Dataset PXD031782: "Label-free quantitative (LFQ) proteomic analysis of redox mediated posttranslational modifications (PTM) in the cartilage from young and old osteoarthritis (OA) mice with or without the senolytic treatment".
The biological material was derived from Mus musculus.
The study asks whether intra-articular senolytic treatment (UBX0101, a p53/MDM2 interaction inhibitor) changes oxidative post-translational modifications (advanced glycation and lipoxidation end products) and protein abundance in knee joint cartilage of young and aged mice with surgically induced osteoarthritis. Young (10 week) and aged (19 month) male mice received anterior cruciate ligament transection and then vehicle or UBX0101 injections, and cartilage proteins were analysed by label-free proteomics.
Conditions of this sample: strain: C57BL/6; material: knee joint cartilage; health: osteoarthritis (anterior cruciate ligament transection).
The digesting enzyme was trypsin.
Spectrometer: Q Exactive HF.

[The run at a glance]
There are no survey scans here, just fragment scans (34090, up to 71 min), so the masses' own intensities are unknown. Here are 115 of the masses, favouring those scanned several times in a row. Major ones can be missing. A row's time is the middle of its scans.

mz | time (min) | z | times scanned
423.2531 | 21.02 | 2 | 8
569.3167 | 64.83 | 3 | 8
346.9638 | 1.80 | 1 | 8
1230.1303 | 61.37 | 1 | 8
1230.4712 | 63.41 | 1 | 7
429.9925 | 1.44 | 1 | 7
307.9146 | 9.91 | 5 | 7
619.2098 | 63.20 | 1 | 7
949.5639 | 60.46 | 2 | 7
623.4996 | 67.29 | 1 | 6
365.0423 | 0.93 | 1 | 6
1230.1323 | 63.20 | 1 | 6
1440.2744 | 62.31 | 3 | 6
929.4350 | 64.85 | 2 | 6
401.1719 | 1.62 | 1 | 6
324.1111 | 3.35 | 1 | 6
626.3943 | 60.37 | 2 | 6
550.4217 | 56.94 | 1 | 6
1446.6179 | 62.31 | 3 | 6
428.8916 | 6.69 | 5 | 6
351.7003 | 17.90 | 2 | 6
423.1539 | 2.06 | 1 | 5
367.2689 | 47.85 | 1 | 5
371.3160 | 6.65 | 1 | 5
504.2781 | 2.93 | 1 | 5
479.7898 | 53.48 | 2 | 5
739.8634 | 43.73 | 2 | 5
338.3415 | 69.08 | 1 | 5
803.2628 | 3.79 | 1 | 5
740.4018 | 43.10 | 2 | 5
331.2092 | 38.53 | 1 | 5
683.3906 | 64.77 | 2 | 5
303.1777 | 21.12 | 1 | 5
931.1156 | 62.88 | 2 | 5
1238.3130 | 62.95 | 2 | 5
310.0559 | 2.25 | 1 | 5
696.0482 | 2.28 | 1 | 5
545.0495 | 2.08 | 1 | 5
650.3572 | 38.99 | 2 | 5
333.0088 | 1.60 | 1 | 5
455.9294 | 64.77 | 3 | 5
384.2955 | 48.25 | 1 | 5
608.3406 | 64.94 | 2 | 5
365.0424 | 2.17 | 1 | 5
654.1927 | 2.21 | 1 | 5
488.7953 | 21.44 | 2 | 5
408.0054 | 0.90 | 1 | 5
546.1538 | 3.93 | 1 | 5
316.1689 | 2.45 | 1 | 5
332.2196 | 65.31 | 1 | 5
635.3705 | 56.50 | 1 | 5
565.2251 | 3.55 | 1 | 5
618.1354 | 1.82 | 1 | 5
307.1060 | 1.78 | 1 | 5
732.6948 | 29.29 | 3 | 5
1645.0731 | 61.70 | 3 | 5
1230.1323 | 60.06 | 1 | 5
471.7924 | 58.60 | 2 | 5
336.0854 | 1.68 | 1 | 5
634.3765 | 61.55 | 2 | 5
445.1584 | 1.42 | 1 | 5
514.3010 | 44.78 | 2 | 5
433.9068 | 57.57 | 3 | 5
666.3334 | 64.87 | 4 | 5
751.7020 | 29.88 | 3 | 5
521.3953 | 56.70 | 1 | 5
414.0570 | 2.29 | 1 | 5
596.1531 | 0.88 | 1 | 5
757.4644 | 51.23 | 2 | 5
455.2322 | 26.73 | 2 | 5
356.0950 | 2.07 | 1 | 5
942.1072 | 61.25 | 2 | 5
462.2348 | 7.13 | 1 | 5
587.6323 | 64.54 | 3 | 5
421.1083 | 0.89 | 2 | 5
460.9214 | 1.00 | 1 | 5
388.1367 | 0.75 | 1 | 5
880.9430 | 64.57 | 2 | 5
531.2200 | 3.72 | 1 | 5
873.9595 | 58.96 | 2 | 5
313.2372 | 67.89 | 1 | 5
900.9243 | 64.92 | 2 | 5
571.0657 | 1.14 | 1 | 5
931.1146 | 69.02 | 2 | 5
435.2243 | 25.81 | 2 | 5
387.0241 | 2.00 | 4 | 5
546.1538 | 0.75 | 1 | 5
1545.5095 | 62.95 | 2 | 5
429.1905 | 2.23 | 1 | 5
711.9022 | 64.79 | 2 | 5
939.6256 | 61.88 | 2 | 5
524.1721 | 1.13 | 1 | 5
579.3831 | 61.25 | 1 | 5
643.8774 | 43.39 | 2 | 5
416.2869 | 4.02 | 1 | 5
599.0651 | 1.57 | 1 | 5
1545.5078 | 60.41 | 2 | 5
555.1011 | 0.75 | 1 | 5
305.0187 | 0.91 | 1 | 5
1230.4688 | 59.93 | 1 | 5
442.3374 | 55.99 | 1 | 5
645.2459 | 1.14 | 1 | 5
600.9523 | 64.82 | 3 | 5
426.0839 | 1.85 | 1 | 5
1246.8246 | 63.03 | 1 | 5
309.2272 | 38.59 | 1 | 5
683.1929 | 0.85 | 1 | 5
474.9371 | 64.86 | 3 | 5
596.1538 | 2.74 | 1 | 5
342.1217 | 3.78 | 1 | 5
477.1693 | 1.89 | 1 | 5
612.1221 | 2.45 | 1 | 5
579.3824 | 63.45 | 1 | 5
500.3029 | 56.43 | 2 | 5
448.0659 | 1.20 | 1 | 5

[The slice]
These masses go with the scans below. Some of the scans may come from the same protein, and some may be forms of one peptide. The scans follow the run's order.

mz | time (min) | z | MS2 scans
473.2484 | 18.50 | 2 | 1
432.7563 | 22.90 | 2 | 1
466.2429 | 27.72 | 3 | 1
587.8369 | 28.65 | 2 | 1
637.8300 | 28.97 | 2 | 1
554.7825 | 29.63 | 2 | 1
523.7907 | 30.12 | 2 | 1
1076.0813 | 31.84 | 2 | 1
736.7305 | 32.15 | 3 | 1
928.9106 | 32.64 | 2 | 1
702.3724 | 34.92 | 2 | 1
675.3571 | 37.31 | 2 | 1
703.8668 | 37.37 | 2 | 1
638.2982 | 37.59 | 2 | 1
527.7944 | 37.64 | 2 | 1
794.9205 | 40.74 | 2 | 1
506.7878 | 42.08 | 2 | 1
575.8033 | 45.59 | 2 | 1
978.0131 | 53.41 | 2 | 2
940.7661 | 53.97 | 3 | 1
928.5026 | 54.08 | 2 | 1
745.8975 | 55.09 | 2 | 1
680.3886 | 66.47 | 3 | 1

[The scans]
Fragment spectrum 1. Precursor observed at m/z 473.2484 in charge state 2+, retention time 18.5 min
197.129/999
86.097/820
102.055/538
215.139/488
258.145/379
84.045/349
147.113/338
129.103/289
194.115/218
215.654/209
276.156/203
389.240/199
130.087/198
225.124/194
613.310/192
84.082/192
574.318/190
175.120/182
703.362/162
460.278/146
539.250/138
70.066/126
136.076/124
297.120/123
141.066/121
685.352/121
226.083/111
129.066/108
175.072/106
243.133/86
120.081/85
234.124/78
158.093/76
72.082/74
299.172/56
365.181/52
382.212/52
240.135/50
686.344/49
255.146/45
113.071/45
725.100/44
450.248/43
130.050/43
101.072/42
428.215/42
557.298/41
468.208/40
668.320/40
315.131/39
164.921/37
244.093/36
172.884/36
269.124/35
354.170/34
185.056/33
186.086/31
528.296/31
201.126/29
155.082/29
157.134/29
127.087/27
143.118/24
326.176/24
Matched peaks:
ion	m/z
y1 +K	147.113
y2 +E	276.156
y3 +L	389.240
y4 +A	460.278
y5 +N	574.318
y6 +E	703.362
b2 +EL	243.133
y1-H2O	129.103
y1-NH3	130.087
y2-H2O	258.145
y5-NH3	557.298
y6-H2O	685.352
y6-NH3	686.344
b2-H2O	225.124
b3-H2O	354.170
b4-H2O	468.208
b5-H2O	539.250
a1	102.055
a2	215.139
internal-NA-CO	158.093
internal-NA	186.086
internal-EN-H2O	226.083
internal-EN	244.093
internal-ENA-H2O	297.120
internal-NAL	299.172
internal-ENA	315.131
internal-LENA	428.215
imm E-H2O	84.045
imm K-NH3	84.082
imm L/I	86.097
Leading candidate: ELENALEK, firm
Source protein: Porphobilinogen deaminase (Hmbs, P22907)

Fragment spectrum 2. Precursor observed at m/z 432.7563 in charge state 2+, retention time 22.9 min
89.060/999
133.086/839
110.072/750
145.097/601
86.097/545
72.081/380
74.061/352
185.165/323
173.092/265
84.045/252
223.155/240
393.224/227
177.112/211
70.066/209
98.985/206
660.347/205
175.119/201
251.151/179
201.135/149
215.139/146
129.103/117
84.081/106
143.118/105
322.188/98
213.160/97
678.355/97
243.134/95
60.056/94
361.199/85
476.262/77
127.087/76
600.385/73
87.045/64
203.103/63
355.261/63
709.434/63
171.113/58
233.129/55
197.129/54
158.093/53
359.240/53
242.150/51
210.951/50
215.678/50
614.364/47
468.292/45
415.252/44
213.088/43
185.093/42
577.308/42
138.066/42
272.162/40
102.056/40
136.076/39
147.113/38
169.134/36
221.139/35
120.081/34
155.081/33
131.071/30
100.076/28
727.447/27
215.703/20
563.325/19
Matched peaks:
ion	m/z
y1 +R	175.119
y5	614.364
y6 +L	727.447
b2 +HL	251.151
b4 +QP	476.262
y1-NH3	158.093
y4-H2O	468.292
y6-H2O	709.434
b3-H2O	361.199
a2	223.155
imm P	70.066
imm T	74.061
imm Q-NH3	84.045
imm L/I	86.097
imm H	110.072
Leading candidate: HLQPITR, tentative
Source protein: U5 small nuclear ribonucleoprotein 200 kDa helicase (Snrnp200, Q6P4T2), if the peptide is right

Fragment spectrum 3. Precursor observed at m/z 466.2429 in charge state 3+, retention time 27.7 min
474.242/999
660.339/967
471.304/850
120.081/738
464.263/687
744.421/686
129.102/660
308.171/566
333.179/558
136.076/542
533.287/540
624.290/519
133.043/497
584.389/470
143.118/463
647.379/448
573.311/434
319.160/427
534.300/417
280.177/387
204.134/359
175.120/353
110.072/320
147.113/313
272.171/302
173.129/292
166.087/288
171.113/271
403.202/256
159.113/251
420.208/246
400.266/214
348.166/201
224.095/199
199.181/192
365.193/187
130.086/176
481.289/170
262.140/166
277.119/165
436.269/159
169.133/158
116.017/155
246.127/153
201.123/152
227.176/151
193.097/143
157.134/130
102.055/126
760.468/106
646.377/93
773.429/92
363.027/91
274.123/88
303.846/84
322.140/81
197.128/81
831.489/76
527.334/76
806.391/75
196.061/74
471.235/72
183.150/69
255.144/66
Matched peaks:
ion	m/z
y1 +R	175.120
y3 +NN	403.202
y4 +A	474.242
y5 +V	573.311
y6 +S	660.339
y7 +I	773.429
b2 +H(+57.02)I	308.171
b3 +G	365.193
b4 +V	464.263
b5 +C(+57.02)	624.290
b7-H2O	806.391
a2	280.177
a4	436.269
imm H	110.072
imm C(cam)	133.043
Leading candidate: H(+57.02)IGVC(+57.02)ISVANNR, speculative; (+57.02)-HIGVC(+57.02)ISVANNR, speculative; (+57.02)-HLGVC(+57.02)ISVANNR, speculative
Source protein: Heterogeneous nuclear ribonucleoprotein Q (Hnrnpr, Q8VHM5), if the peptide is right

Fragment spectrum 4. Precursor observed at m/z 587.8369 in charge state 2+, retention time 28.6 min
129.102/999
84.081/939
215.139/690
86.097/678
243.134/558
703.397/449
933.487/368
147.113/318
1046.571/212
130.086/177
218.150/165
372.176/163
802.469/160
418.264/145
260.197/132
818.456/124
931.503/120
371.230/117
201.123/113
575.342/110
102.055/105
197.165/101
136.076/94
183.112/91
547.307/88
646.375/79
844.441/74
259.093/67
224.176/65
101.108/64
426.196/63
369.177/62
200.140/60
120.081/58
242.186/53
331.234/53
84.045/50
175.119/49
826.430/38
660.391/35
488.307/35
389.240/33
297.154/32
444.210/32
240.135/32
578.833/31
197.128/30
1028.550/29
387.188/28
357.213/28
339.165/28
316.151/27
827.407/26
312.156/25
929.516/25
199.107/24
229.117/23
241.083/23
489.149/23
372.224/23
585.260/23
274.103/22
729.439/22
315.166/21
Matched peaks:
ion	m/z
y1 +K	147.113
y2 +L	260.197
y3 +A	331.234
y4 +S	418.264
y5 +E	547.307
y6 +I	660.391
y8 +TG	818.456
y9 +D	933.487
y10 +I	1046.571
b2 +KI	242.186
b3 +D	357.213
b8	844.441
b10 +AL	1028.550
y1-H2O	129.102
y1-NH3	130.086
b2-H2O	224.176
b8-H2O	826.430
b8-NH3	827.407
a1	101.108
precursor-H2O++	578.833
internal-DTG	274.103
internal-IDTG	387.188
imm E-H2O	84.045
imm K-NH3	84.081
imm L/I	86.097
imm E	102.055
Leading candidate: KIDTGIESALK, tentative; KIDTGIEASLK, speculative

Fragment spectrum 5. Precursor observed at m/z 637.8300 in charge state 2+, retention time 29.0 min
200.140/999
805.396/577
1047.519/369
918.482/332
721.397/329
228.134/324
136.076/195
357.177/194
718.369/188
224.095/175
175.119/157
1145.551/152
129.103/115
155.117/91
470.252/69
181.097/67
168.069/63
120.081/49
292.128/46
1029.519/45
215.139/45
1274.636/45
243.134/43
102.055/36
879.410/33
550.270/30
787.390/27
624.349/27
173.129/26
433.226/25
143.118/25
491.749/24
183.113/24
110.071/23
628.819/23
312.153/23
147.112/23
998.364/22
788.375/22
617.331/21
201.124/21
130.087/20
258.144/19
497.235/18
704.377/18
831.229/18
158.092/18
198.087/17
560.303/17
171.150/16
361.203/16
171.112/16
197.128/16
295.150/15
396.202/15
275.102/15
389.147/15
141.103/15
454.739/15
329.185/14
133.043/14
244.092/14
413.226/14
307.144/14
Matched peaks:
ion	m/z
y1 +R	175.119
y3 +TH	413.226
y6 +GTF	718.369
y7 +S	805.396
y8 +I	918.482
y9 +E	1047.519
b2 +(+57.02)-GL	228.134
b3 +E	357.177
y1-NH3	158.092
y2-NH3	295.150
y3-NH3	396.202
y7-H2O	787.390
y7-NH3	788.375
y9-H2O	1029.519
a2	200.140
a3	329.185
precursor-H2O++	628.819
internal-IS-CO	173.129
internal-IS-H2O	183.113
internal-IS	201.124
internal-LE-CO	215.139
internal-LE	243.134
internal-ISG	258.144
imm E	102.055
imm H	110.071
imm F	120.081
Leading candidate: (+57.02)-GLEISGTFTHR, fair
Source protein: AP-2 complex subunit beta (Ap2b1, Q9DBG3), if the peptide is right

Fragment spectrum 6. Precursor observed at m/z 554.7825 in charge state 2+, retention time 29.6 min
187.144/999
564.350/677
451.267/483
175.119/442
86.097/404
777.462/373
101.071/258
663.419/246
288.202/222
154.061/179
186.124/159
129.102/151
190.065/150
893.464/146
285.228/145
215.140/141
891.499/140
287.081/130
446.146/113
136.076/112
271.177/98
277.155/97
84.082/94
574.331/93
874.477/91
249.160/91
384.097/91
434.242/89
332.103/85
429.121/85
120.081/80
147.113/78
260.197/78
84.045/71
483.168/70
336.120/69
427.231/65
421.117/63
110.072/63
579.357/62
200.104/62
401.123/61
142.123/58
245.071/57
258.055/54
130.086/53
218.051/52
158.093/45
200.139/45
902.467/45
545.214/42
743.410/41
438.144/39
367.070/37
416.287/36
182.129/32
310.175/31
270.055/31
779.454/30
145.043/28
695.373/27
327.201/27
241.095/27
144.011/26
Matched peaks:
ion	m/z
y1 +R	175.119
y2 +I	288.202
y3 +Y	451.267
y4 +L	564.350
y5 +V	663.419
y6 +N	777.462
y7 +N	891.499
b2 +(+57.02)-C(+57.02)N	332.103
b3 +N	446.146
b4 +V	545.214
y1-NH3	158.093
y2-NH3	271.177
y3-NH3	434.242
y7-NH3	874.477
b3-NH3	429.121
a1	190.065
internal-LY-CO	249.160
internal-LY	277.155
internal-NVL	327.201
imm L/I	86.097
imm Y	136.076
Leading candidate: (+57.02)-C(+57.02)NNVLYIR, good
Source protein: Small nuclear ribonucleoprotein F (Snrpf, P62307)

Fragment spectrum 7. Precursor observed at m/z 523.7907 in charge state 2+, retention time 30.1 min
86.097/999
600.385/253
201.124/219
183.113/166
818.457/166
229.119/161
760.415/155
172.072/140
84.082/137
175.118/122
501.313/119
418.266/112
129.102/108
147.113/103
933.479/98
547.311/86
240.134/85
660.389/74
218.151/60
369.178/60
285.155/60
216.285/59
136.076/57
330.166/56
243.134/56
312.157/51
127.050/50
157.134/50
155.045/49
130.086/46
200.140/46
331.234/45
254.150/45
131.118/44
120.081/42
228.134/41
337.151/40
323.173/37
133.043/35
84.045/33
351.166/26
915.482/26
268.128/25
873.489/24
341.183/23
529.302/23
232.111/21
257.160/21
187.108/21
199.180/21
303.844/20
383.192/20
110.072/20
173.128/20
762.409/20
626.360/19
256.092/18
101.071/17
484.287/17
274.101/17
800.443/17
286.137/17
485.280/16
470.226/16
Matched peaks:
ion	m/z
y1 +K	147.113
y4 +ASL	418.266
y5 +E	547.311
y6 +I	660.389
y8 +TG	818.457
y9 +D	933.479
b2 +ID	229.119
b3 +T	330.166
y1-H2O	129.102
y1-NH3	130.086
y5-H2O	529.302
y8-H2O	800.443
y9-H2O	915.482
b3-H2O	312.157
b4-H2O	369.178
a2	201.124
internal-IE	243.134
internal-DTG-H2O	256.092
internal-DTG	274.101
imm E-H2O	84.045
imm K-NH3	84.082
imm L/I	86.097
Leading candidate: IDTGIEASLK, firm
Source protein: Armadillo repeat-containing X-linked protein 5 (Armcx5, Q3UZB0)

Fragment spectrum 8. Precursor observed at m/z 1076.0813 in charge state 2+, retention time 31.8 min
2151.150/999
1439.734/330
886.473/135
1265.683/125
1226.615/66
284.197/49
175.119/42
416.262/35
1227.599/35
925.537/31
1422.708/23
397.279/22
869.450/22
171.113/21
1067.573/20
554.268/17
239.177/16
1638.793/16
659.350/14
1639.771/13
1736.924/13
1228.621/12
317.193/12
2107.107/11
Matched peaks:
ion	m/z
y1 +R	175.119
y3 +AA	317.193
y4 +V	416.262
y6 +NE	659.350
y8 +QV	886.473
y11 +PQD	1226.615
y13 +GR	1439.734
b2 +VA	171.113
b3 +I	284.197
b4 +I	397.279
b12	1265.683
y8-NH3	869.450
y13-NH3	1422.708
y15-NH3	1638.793
precursor-NH3++	1067.573
precursor	2151.150
Leading candidate: VAIIVTDGRPQDQVNEVAAR, firm
Source protein: Matrilin-3 (Matn3, O35701)

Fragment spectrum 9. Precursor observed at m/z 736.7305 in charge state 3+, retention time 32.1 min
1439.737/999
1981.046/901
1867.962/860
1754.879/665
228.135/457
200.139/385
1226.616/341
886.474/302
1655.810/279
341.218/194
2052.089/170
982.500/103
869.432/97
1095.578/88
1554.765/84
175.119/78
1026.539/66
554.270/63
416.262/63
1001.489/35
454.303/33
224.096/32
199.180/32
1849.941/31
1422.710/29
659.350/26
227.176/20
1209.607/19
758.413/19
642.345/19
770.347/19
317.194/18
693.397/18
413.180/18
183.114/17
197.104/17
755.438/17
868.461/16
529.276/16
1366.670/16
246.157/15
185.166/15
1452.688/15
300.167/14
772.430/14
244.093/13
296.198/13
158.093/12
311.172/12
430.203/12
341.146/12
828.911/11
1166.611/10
Against scan 8, this peptide measures about 57.02 Da heavier. The peaks in common include that scan's y1, y3, y4, y6, y8, y11 and y13. Moved by the same mass: that scan's b2 to 228.135, b3 to 341.218, b4 to 454.303.
Matched peaks:
ion	m/z
y1 +R	175.119
y2 +A	246.157
y3 +A	317.194
y4 +V	416.262
y6 +NE	659.350
y7 +V	758.413
y8 +Q	886.474
y11 +PQD	1226.616
y13 +GR	1439.737
y14 +D	1554.765
y15 +T	1655.810
y16 +V	1754.879
y17 +I	1867.962
y18 +I	1981.046
y19 +A	2052.089
y19++	1026.539
b2 +(+57.02)-VA	228.135
b3 +I	341.218
b4 +I	454.303
y1-NH3	158.093
y3-NH3	300.167
y8-H2O	868.461
y13-NH3	1422.710
y17-H2O	1849.941
a2	200.139
internal-II-CO	199.180
internal-II	227.176
internal-QD	244.093
internal-PQD	341.146
internal-TDGR	430.203
Leading candidate: (+57.02)-VAIIVTDGRPQDQVNEVAAR, good
Source protein: Matrilin-3 (Matn3, O35701)

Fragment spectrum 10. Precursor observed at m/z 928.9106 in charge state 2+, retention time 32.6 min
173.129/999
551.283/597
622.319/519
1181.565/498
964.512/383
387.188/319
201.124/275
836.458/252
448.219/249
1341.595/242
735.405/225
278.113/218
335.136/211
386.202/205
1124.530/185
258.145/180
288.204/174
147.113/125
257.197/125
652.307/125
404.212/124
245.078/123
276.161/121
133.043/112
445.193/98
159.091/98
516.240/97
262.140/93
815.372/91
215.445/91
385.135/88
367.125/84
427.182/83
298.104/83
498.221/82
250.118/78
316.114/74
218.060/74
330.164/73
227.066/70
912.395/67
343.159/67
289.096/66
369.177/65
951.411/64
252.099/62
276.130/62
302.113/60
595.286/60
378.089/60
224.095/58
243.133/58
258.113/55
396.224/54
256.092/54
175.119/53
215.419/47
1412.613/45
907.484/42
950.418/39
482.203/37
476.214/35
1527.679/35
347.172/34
Matched peaks:
ion	m/z
y1 +K	147.113
y3 +QE	404.212
y4 +F	551.283
y5 +A	622.319
y6 +L	735.405
y7 +T	836.458
y8 +A	907.484
y9 +G	964.512
y10 +C(+57.02)	1124.530
y11 +G	1181.565
y12 +C(+57.02)	1341.595
y13 +A	1412.613
y14 +D	1527.679
b2 +SI	201.124
b3 +E	330.164
b4 +D	445.193
y2-H2O	258.145
y3-H2O	386.202
y3-NH3	387.188
b4-H2O	427.182
b5-H2O	498.221
a2	173.129
internal-C(+57.02)G	218.060
internal-ED-H2O	227.066
internal-IE	243.133
internal-ED	245.078
internal-AC(+57.02)G	289.096
internal-EDA-H2O	298.104
internal-EDA	316.114
internal-AFQ	347.172
internal-C(+57.02)GC(+57.02)	378.089
internal-AFQE	476.214
imm C(cam)	133.043
Leading candidate: SIEDAC(+57.02)GC(+57.02)GATLAFQEK, firm
Source protein: Matrilin-3 (Matn3, O35701)

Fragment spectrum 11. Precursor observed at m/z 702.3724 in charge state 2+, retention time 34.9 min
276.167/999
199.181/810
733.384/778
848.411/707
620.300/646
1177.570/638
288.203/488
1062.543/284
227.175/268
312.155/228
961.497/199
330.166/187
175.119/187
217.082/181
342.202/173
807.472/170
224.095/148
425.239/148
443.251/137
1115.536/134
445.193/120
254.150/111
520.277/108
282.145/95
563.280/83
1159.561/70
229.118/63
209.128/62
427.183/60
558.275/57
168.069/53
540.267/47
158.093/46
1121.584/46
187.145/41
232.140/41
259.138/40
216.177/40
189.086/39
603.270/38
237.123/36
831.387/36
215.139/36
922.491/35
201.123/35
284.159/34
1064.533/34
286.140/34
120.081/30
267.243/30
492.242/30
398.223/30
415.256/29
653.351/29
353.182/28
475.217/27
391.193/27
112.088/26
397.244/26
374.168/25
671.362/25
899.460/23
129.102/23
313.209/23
Matched peaks:
ion	m/z
y1 +R	175.119
y2 +T	276.167
y3 +D	391.193
y4 +T	492.242
y5 +A	563.280
y6 +G	620.300
y7 +I	733.384
y8 +D	848.411
y9 +L	961.497
y10 +T	1062.543
y11 +D	1177.570
b2 +II	227.175
b3 +D	342.202
b4 +T	443.251
b6 +LD	671.362
y1-NH3	158.093
y2-NH3	259.138
y3-NH3	374.168
y4-NH3	475.217
y6-NH3	603.270
y8-NH3	831.387
y11-H2O	1159.561
b4-H2O	425.239
b6-H2O	653.351
a2	199.181
a4	415.256
internal-TL-CO	187.145
internal-DT-CO	189.086
internal-ID-CO	201.123
internal-TL	215.139
internal-DT	217.082
internal-ID	229.118
internal-DIG	286.140
internal-IDT-H2O	312.155
internal-IDT	330.166
internal-DTLD	445.193
imm R-NH3	112.088
Leading candidate: IIDTLDIGATDTR, firm
Source protein: Matrilin-3 (Matn3, O35701)

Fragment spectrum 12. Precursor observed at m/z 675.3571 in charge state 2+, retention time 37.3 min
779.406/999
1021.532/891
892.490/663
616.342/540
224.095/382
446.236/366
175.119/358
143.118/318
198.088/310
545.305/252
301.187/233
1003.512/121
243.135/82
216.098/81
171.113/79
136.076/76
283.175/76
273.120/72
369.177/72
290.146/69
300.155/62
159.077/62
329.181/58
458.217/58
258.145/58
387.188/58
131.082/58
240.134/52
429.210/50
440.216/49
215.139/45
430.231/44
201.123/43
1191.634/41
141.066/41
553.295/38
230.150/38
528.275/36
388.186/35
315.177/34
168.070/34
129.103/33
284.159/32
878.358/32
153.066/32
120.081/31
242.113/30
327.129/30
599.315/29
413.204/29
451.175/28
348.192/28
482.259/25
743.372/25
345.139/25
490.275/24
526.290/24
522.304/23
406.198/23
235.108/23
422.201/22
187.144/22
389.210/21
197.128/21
Matched peaks:
ion	m/z
y1 +R	175.119
y2 +D	290.146
y4 +GV	446.236
y5 +V	545.305
y6 +A	616.342
y7 +Y	779.406
y8 +L	892.490
y9 +E	1021.532
y11 +GI	1191.634
b2 +AS	159.077
b3 +G	216.098
b4 +I	329.181
y2-NH3	273.120
y4-NH3	429.210
y5-NH3	528.275
y6-NH3	599.315
y9-H2O	1003.512
b2-H2O	141.066
b3-H2O	198.088
b5-H2O	440.216
b6-H2O	553.295
a2	131.082
a4	301.187
internal-GI-CO	143.118
internal-GI	171.113
internal-IE-CO	215.139
internal-YA	235.108
internal-SGI-H2O	240.134
internal-IE	243.135
internal-SGI	258.145
internal-GIE	300.155
internal-LYA	348.192
internal-SGIE	387.188
internal-ELY-H2O	388.186
internal-ELY	406.198
imm Y	136.076
Leading candidate: ASGIELYAVGVDR, firm
Source protein: Matrilin-3 (Matn3, O35701)

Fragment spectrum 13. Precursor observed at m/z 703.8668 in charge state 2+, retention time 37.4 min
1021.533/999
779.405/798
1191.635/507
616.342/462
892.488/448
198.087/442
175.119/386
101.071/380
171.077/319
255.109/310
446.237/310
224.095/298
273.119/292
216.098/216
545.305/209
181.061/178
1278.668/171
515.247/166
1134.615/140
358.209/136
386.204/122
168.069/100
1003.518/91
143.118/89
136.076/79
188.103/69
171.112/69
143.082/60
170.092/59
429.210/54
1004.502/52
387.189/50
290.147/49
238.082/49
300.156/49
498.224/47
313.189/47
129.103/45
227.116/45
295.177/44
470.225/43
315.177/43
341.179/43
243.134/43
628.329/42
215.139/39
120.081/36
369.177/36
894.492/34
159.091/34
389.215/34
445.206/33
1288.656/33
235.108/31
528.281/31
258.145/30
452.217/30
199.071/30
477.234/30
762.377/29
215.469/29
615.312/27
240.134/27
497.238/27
Relative to scan 12, the neutral mass is about 57.02 Da heavier. Recurring here: scan 12's y2, y4, y5, y6, y7, y8, y9 and y11. Moved by the same mass: scan 12's b2 to 216.098, b3 to 273.119, b4 to 386.204.
Matched peaks:
ion	m/z
y1 +R	175.119
y2 +D	290.147
y3 +V	389.215
y4 +G	446.237
y5 +V	545.305
y6 +A	616.342
y7 +Y	779.405
y8 +L	892.488
y9 +E	1021.533
y10 +I	1134.615
y11 +G	1191.635
y12 +S	1278.668
b2 +(+57.02)-AS	216.098
b3 +G	273.119
b4 +I	386.204
b5 +E	515.247
b6 +L	628.329
y4-NH3	429.210
y5-NH3	528.281
y7-NH3	762.377
y9-H2O	1003.518
y9-NH3	1004.502
b2-H2O	198.087
b3-H2O	255.109
b5-H2O	497.238
a1	101.071
a2	188.103
a4	358.209
internal-GI-CO	143.118
internal-GI	171.112
internal-IE-CO	215.139
internal-YA	235.108
internal-SGI-H2O	240.134
internal-IE	243.134
internal-SGI	258.145
internal-GIE	300.156
internal-SGIE	387.189
internal-ELYA	477.234
imm Y	136.076
Leading candidate: (+57.02)-ASGIELYAVGVDR, fair
Source protein: Matrilin-3 (Matn3, O35701), if the peptide is right

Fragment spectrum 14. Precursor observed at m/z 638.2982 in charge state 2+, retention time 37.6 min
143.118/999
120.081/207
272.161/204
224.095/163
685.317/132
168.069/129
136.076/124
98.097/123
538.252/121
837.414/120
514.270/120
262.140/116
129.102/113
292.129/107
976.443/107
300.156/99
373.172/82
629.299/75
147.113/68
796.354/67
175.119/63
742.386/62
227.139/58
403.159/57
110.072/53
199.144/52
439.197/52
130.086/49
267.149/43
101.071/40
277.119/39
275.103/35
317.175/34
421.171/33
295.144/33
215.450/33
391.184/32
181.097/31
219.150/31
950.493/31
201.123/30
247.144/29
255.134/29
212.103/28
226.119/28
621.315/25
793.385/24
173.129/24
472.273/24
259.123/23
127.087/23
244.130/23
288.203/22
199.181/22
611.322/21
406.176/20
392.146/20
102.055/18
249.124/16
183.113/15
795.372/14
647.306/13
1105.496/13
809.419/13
Matched peaks:
ion	m/z
y1 +K	147.113
y2 +D	262.140
y3 +E	391.184
y4 +F	538.252
y5 +F	685.317
y7 +YQ	976.443
y8 +E	1105.496
b2 +(+57.02)-IE	300.156
y1-H2O	129.102
y1-NH3	130.086
y2-H2O	244.130
y3-H2O	373.172
y6-H2O	795.372
y6-NH3	796.354
a1	143.118
a2	272.161
precursor-H2O++	629.299
internal-FE-CO	249.124
internal-FF-CO	267.149
internal-FE	277.119
internal-YQ	292.129
internal-FF	295.144
internal-FED	392.146
internal-EYQ-H2O	403.159
internal-EYQ	421.171
internal-YQF	439.197
imm Q	101.071
imm E	102.055
imm F	120.081
imm Y	136.076
Leading candidate: (+57.02)-IEYQFFEDK, good
Source protein: UDP-glucose:glycoprotein glucosyltransferase 1 (Uggt1, Q6P5E4)

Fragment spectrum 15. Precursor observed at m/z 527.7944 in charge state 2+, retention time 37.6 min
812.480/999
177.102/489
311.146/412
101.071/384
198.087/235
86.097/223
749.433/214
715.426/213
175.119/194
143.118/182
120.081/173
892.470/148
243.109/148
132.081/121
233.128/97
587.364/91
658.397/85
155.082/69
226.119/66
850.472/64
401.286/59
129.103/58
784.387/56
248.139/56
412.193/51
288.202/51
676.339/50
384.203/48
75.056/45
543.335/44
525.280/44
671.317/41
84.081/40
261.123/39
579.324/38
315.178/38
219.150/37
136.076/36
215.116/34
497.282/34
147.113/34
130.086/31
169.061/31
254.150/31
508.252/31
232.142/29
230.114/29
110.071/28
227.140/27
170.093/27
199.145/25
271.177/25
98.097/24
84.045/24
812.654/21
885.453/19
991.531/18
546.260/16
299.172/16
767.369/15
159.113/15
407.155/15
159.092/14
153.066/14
Matched peaks:
ion	m/z
y1 +R	175.119
y2 +L	288.202
y3 +I	401.286
y4 +W	587.364
y5 +A	658.397
y6 +G	715.426
y7 +P	812.480
b2 +(+57.02)-AN	243.109
b7	767.369
y2-NH3	271.177
a1	101.071
a2	215.116
internal-PG	155.082
internal-PGA	226.119
internal-PGAWI	525.280
imm L/I	86.097
imm W	159.092
Leading candidate: (+57.02)-ANPGAWILR, fair
Source protein: UDP-glucose:glycoprotein glucosyltransferase 1 (Uggt1, Q6P5E4), if the peptide is right

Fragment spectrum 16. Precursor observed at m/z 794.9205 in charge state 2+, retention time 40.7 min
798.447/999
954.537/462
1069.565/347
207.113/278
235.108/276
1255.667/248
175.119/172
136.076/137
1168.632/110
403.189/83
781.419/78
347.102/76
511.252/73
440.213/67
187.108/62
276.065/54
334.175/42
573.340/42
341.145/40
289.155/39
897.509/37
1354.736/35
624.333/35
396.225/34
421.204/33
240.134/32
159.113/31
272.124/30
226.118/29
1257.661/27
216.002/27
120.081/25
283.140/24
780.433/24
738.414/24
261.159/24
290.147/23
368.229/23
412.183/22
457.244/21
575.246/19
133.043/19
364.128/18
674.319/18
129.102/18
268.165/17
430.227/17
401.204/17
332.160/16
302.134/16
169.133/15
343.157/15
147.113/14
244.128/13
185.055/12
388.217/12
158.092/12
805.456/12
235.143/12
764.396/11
Matched peaks:
ion	m/z
y1 +R	175.119
y2 +D	290.147
y5 +GIL	573.340
y7 +PQ	798.447
y8 +V	897.509
y9 +G	954.537
y10 +D	1069.565
y11 +V	1168.632
y12 +S	1255.667
y13 +V	1354.736
b2 +AY	235.108
b3 +V	334.175
b4 +S	421.204
y1-NH3	158.092
y7-H2O	780.433
y7-NH3	781.419
b7-H2O	674.319
a2	207.113
internal-VS-CO	159.113
internal-VS	187.108
internal-PQ	226.118
internal-VDG	272.124
internal-PQG	283.140
internal-SVD	302.134
internal-PQGI	396.225
internal-VSVD	401.204
internal-PQGILD	624.333
imm Y	136.076
Leading candidate: AYVSVDGVPQGILDR, firm
Source protein: Beta-galactosidase (Glb1, P23780)

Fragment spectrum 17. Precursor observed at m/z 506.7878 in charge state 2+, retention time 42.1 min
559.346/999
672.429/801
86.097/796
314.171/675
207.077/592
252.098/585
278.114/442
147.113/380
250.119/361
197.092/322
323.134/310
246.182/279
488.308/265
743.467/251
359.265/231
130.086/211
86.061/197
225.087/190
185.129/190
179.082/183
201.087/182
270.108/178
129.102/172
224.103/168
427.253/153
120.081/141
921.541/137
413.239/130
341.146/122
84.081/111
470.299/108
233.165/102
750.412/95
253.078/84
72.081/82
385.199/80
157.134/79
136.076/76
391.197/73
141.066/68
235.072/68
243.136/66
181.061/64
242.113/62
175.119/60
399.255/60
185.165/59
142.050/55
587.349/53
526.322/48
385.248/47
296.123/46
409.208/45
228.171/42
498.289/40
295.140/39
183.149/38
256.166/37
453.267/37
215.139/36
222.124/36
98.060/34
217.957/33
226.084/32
Matched peaks:
ion	m/z
y1 +K	147.113
y2 +V	246.182
y3 +L	359.265
y4 +E	488.308
y5 +A	559.346
y6 +L	672.429
y7++ +P	385.248
b3 +QDP	341.146
y1-H2O	129.102
y1-NH3	130.086
y2-H2O	228.171
y4-H2O	470.299
b2-H2O	226.084
b3-H2O	323.134
internal-LAE	314.171
internal-AELV	413.239
internal-LAEL	427.253
imm V	72.081
imm K-NH3	84.081
imm L/I	86.097
Leading candidate: QDPLAELVK, firm
Source protein: S1 RNA-binding domain-containing protein 1 (Srbd1, Q497V5)

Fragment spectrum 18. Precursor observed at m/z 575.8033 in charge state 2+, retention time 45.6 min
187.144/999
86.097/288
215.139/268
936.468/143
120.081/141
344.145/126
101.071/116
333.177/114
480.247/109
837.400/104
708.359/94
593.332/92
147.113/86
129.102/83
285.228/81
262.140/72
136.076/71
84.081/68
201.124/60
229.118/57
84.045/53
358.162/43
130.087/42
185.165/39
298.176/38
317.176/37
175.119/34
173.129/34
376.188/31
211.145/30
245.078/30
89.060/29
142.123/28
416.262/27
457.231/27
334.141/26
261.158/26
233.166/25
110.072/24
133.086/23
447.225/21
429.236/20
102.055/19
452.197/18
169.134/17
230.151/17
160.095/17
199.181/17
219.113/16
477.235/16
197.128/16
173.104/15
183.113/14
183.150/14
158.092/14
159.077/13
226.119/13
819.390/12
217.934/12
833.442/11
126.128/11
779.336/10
Matched peaks:
ion	m/z
y1 +K	147.113
y2 +D	262.140
y3 +A	333.177
y4 +F	480.247
y5 +L	593.332
y6 +D	708.359
y7 +E	837.400
y8 +V	936.468
b2 +TL	215.139
y1-H2O	129.102
y1-NH3	130.087
y7-H2O	819.390
b2-H2O	197.128
a2	187.144
internal-VE-CO	201.124
internal-FA	219.113
internal-VE	229.118
internal-LF-CO	233.166
internal-ED	245.078
internal-LF	261.158
internal-FAD	334.141
internal-VED	344.145
internal-EDL	358.162
internal-DLF	376.188
internal-DLFA	447.225
internal-LVED	457.231
imm E-H2O	84.045
imm K-NH3	84.081
imm L/I	86.097
imm E	102.055
imm F	120.081
Leading candidate: TLVEDLFADK, firm
Source protein: U5 small nuclear ribonucleoprotein 200 kDa helicase (Snrnp200, Q6P4T2)

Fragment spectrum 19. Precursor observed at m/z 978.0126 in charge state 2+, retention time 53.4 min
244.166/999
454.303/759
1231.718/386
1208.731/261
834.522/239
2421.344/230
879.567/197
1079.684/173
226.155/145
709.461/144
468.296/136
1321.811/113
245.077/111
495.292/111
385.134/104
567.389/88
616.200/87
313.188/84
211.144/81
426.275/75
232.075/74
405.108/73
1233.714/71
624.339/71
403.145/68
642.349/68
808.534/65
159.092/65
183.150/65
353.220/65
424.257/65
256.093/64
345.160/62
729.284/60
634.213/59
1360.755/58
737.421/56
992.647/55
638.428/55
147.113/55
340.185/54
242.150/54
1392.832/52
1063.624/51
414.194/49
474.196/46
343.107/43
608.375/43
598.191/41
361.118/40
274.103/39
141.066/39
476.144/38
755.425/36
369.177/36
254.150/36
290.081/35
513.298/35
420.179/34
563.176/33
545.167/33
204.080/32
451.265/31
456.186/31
Matched peaks:
ion	m/z
y1 +K	147.113
y2 +P	244.166
y4 +PI	454.303
y5 +I	567.389
y6 +A	638.428
y7 +A	709.461
y8 +V	808.534
y9 +A	879.567
y10 +I	992.647
y11 +S	1079.684
y12 +E	1208.731
y13 +I	1321.811
y14 +A	1392.832
b3 +GTD	274.103
b4 +E	403.145
b5 +C(+57.02)	563.176
b6 +A	634.213
y2-H2O	226.155
b2-H2O	141.066
b3-H2O	256.093
b4-H2O	385.134
b5-H2O	545.167
b6-H2O	616.200
b7-H2O	729.284
internal-IP-CO	183.150
internal-C(+57.02)A-CO	204.080
internal-IP	211.144
internal-C(+57.02)A	232.075
internal-AVA	242.150
internal-DE	245.077
internal-EC(+57.02)	290.081
internal-AVAA	313.188
internal-EC(+57.02)A-H2O	343.107
internal-C(+57.02)AI	345.160
internal-AAIP	353.220
internal-EC(+57.02)A	361.118
internal-DEC(+57.02)	405.108
internal-DEC(+57.02)A	476.144
Leading candidate: GTDEC(+57.02)AIESIAVAAIPIPK, firm
Source protein: Dipeptidyl peptidase 1 (Ctsc, P97821)

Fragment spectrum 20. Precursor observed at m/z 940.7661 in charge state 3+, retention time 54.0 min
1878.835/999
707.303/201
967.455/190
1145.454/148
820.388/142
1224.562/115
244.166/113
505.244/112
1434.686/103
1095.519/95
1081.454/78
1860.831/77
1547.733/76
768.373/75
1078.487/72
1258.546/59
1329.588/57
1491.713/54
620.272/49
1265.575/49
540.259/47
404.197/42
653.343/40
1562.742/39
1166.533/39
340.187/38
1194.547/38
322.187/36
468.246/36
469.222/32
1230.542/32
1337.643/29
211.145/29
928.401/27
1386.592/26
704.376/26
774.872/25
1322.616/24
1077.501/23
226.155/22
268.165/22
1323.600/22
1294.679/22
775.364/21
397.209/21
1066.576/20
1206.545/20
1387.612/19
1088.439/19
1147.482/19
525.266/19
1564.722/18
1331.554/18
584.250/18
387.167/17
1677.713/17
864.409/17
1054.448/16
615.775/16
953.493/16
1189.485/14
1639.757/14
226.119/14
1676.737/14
Matched peaks:
ion	m/z
y2 +PK	244.166
y3 +C(+57.02)	404.197
y4 +T	505.244
y5 +D	620.272
y6 +S	707.303
y7 +I	820.388
y8 +F	967.455
y9 +Q	1095.519
y10 +E	1224.562
y11 +L	1337.643
y12 +P	1434.686
y13 +G	1491.713
y14 +A	1562.742
b3 +AIH	322.187
b4 +M(+15.99)	469.222
b5 +A	540.259
b6 +L	653.343
b7 +D	768.373
b8 +C(+57.02)	928.401
b9 +C(+57.02)	1088.439
b10 +G	1145.454
b11 +I	1258.546
b12 +A	1329.588
b13 +G	1386.592
y2-H2O	226.155
y3-NH3	387.167
y9-H2O	1077.501
y9-NH3	1078.487
y10-H2O	1206.545
b7-CH4SO	704.376
b8-CH4SO	864.409
b10-CH4SO	1081.454
b11-CH4SO	1194.547
b12-CH4SO	1265.575
a11	1230.542
internal-PL	211.145
internal-AGP	226.119
internal-GPL	268.165
internal-PLE	340.187
internal-GPLE	397.209
internal-PLEQ	468.246
Leading candidate: AIHM(+15.99)ALDC(+57.02)C(+57.02)GIAGPLEQFISDTC(+57.02)PK, firm
Source protein: CD9 antigen (Cd9, P40240)

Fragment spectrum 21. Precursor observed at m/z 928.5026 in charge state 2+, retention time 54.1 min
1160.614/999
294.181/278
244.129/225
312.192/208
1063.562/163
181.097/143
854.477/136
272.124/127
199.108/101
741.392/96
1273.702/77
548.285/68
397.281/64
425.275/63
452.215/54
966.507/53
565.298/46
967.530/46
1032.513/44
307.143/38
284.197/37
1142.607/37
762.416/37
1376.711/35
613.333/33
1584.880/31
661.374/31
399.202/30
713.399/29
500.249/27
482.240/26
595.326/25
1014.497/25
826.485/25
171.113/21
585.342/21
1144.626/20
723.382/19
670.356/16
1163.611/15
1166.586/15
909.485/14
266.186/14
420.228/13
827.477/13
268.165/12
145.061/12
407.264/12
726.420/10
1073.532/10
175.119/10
Matched peaks:
ion	m/z
y2 +C(+57.02)K	307.143
y3 +I	420.228
y5 +GA	548.285
y6 +I	661.374
y7 +T	762.416
y8 +F	909.485
y9 +G	966.507
y10 +P	1063.562
y11 +P	1160.614
y12 +L	1273.702
y15 +PTI	1584.880
b2 +(+57.02)-DV	272.124
y11-H2O	1142.607
b4-H2O	452.215
b5-H2O	565.298
a1	145.061
a2	244.129
internal-IG	171.113
internal-PT-H2O	181.097
internal-PT	199.108
internal-PTI-H2O	294.181
internal-PTI	312.192
internal-PPGF	399.202
internal-PTIL	425.275
internal-PPGFT	500.249
internal-PPGFTI	613.333
Leading candidate: (+57.02)-DVPTILPPGFTIGAIC(+57.02)K, fair
Source protein: Porphobilinogen deaminase (Hmbs, P22907), if the peptide is right

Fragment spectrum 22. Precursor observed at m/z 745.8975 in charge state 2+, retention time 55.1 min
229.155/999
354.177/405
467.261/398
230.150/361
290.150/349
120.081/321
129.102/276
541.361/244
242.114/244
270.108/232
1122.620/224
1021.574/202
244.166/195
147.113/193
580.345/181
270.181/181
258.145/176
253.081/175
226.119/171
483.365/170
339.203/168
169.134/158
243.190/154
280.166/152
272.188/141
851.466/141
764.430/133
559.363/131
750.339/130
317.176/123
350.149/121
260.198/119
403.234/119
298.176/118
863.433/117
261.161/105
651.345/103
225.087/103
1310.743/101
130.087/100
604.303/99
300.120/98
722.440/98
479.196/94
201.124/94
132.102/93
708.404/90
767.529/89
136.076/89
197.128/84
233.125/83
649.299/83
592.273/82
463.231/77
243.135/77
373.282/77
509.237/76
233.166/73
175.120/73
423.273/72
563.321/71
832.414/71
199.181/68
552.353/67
Matched peaks:
ion	m/z
y1 +K	147.113
y2 +I	260.198
y3 +I	373.282
y4 +W	559.363
y6 +EY	851.466
y8 +GI	1021.574
y9 +T	1122.620
b2 +(+57.02)-DP	270.108
y1-H2O	129.102
y1-NH3	130.087
b5-H2O	509.237
a2	242.114
imm Y	136.076
Leading candidate: (+57.02)-DPVTGIEYWIIK, tentative; D(+57.02)PVTGIEYWIIK, speculative
Source protein: Dipeptidyl peptidase 1 (Ctsc, P97821), if the peptide is right

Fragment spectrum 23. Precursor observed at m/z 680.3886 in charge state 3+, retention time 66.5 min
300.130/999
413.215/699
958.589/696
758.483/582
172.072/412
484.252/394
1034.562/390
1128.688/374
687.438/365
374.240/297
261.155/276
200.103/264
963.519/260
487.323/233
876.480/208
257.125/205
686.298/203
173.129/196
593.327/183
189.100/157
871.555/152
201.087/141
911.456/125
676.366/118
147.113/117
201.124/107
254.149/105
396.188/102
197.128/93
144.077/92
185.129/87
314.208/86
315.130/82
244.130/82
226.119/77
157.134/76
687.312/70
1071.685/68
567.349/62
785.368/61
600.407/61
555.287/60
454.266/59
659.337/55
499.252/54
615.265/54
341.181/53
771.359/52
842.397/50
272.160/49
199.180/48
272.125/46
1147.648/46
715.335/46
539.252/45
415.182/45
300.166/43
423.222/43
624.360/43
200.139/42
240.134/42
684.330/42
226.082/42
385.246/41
Matched peaks:
ion	m/z
y1 +K	147.113
y2 +N	261.155
y3 +L	374.240
y4 +L	487.323
y5 +L	600.407
y6 +S	687.438
y7 +A	758.483
y8 +L	871.555
y9 +S	958.589
y10 +I	1071.685
y11 +G	1128.688
b2 +(+43.01)-GA	172.072
b3 +Q	300.130
b4 +L	413.215
b5 +A	484.252
b6 +A	555.287
b7 +E	684.330
b9 +NL	911.456
y2-NH3	244.130
b4-NH3	396.188
a2	144.077
internal-LA-CO	157.134
internal-IS-CO	173.129
internal-LA	185.129
internal-AQ	200.103
internal-AE	201.087
internal-IS	201.124
internal-SLA-H2O	254.149
internal-AAE	272.125
internal-SLA	272.160
internal-ISL	314.208
internal-AEN	315.130
internal-ISLA	385.246
Leading candidate: (+43.01)-GAQLAAENLGISLASLLLNK, good
Source protein: Porphobilinogen deaminase (Hmbs, P22907)

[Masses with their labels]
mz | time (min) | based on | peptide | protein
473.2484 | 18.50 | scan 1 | ELENALEK | Hmbs
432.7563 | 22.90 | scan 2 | HLQPITR (only a guess) | Snrnp200, if the peptide is right
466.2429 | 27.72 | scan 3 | H(+57.02)IGVC(+57.02)ISVANNR (only a guess) | Hnrnpr, if the peptide is right
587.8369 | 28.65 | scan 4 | KIDTGIESALK (only a guess) | -
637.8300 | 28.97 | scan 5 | (+57.02)-GLEISGTFTHR (uncertain) | Ap2b1, if the peptide is right
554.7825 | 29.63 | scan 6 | (+57.02)-C(+57.02)NNVLYIR | Snrpf
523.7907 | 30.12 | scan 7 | IDTGIEASLK | Armcx5
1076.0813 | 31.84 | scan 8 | VAIIVTDGRPQDQVNEVAAR | Matn3
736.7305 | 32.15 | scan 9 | (+57.02)-VAIIVTDGRPQDQVNEVAAR | Matn3
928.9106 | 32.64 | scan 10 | SIEDAC(+57.02)GC(+57.02)GATLAFQEK | Matn3
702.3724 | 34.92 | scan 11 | IIDTLDIGATDTR | Matn3
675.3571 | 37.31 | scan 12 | ASGIELYAVGVDR | Matn3
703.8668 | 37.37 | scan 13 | (+57.02)-ASGIELYAVGVDR (uncertain) | Matn3, if the peptide is right
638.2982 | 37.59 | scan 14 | (+57.02)-IEYQFFEDK | Uggt1
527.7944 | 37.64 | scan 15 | (+57.02)-ANPGAWILR (uncertain) | Uggt1, if the peptide is right
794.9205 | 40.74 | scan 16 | AYVSVDGVPQGILDR | Glb1
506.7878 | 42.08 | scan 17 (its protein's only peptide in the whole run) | QDPLAELVK | Srbd1 (rests on one peptide)
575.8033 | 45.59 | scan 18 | TLVEDLFADK | Snrnp200
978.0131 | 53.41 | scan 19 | GTDEC(+57.02)AIESIAVAAIPIPK | Ctsc
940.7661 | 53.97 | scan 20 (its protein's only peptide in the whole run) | AIHM(+15.99)ALDC(+57.02)C(+57.02)GIAGPLEQFISDTC(+57.02)PK | Cd9 (rests on one peptide)
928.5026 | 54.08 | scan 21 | (+57.02)-DVPTILPPGFTIGAIC(+57.02)K (uncertain) | Hmbs, if the peptide is right
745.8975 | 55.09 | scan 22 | (+57.02)-DPVTGIEYWIIK (uncertain) | Ctsc, if the peptide is right
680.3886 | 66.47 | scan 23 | (+43.01)-GAQLAAENLGISLASLLLNK | Hmbs

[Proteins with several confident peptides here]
- Scans 1 and 23: 2 peptides of Porphobilinogen deaminase (Hmbs, P22907). These scans cover residues 80-87 and 326-345 of its 361 residues. Scan 21 may belong here too.
- Scans 8, 9, 10, 11 and 12: 4 peptides of Matrilin-3 (Matn3, O35701). These scans cover residues 104-116, 185-204, 207-219 and 436-452 of its 481 residues. Scan 13 may belong here too.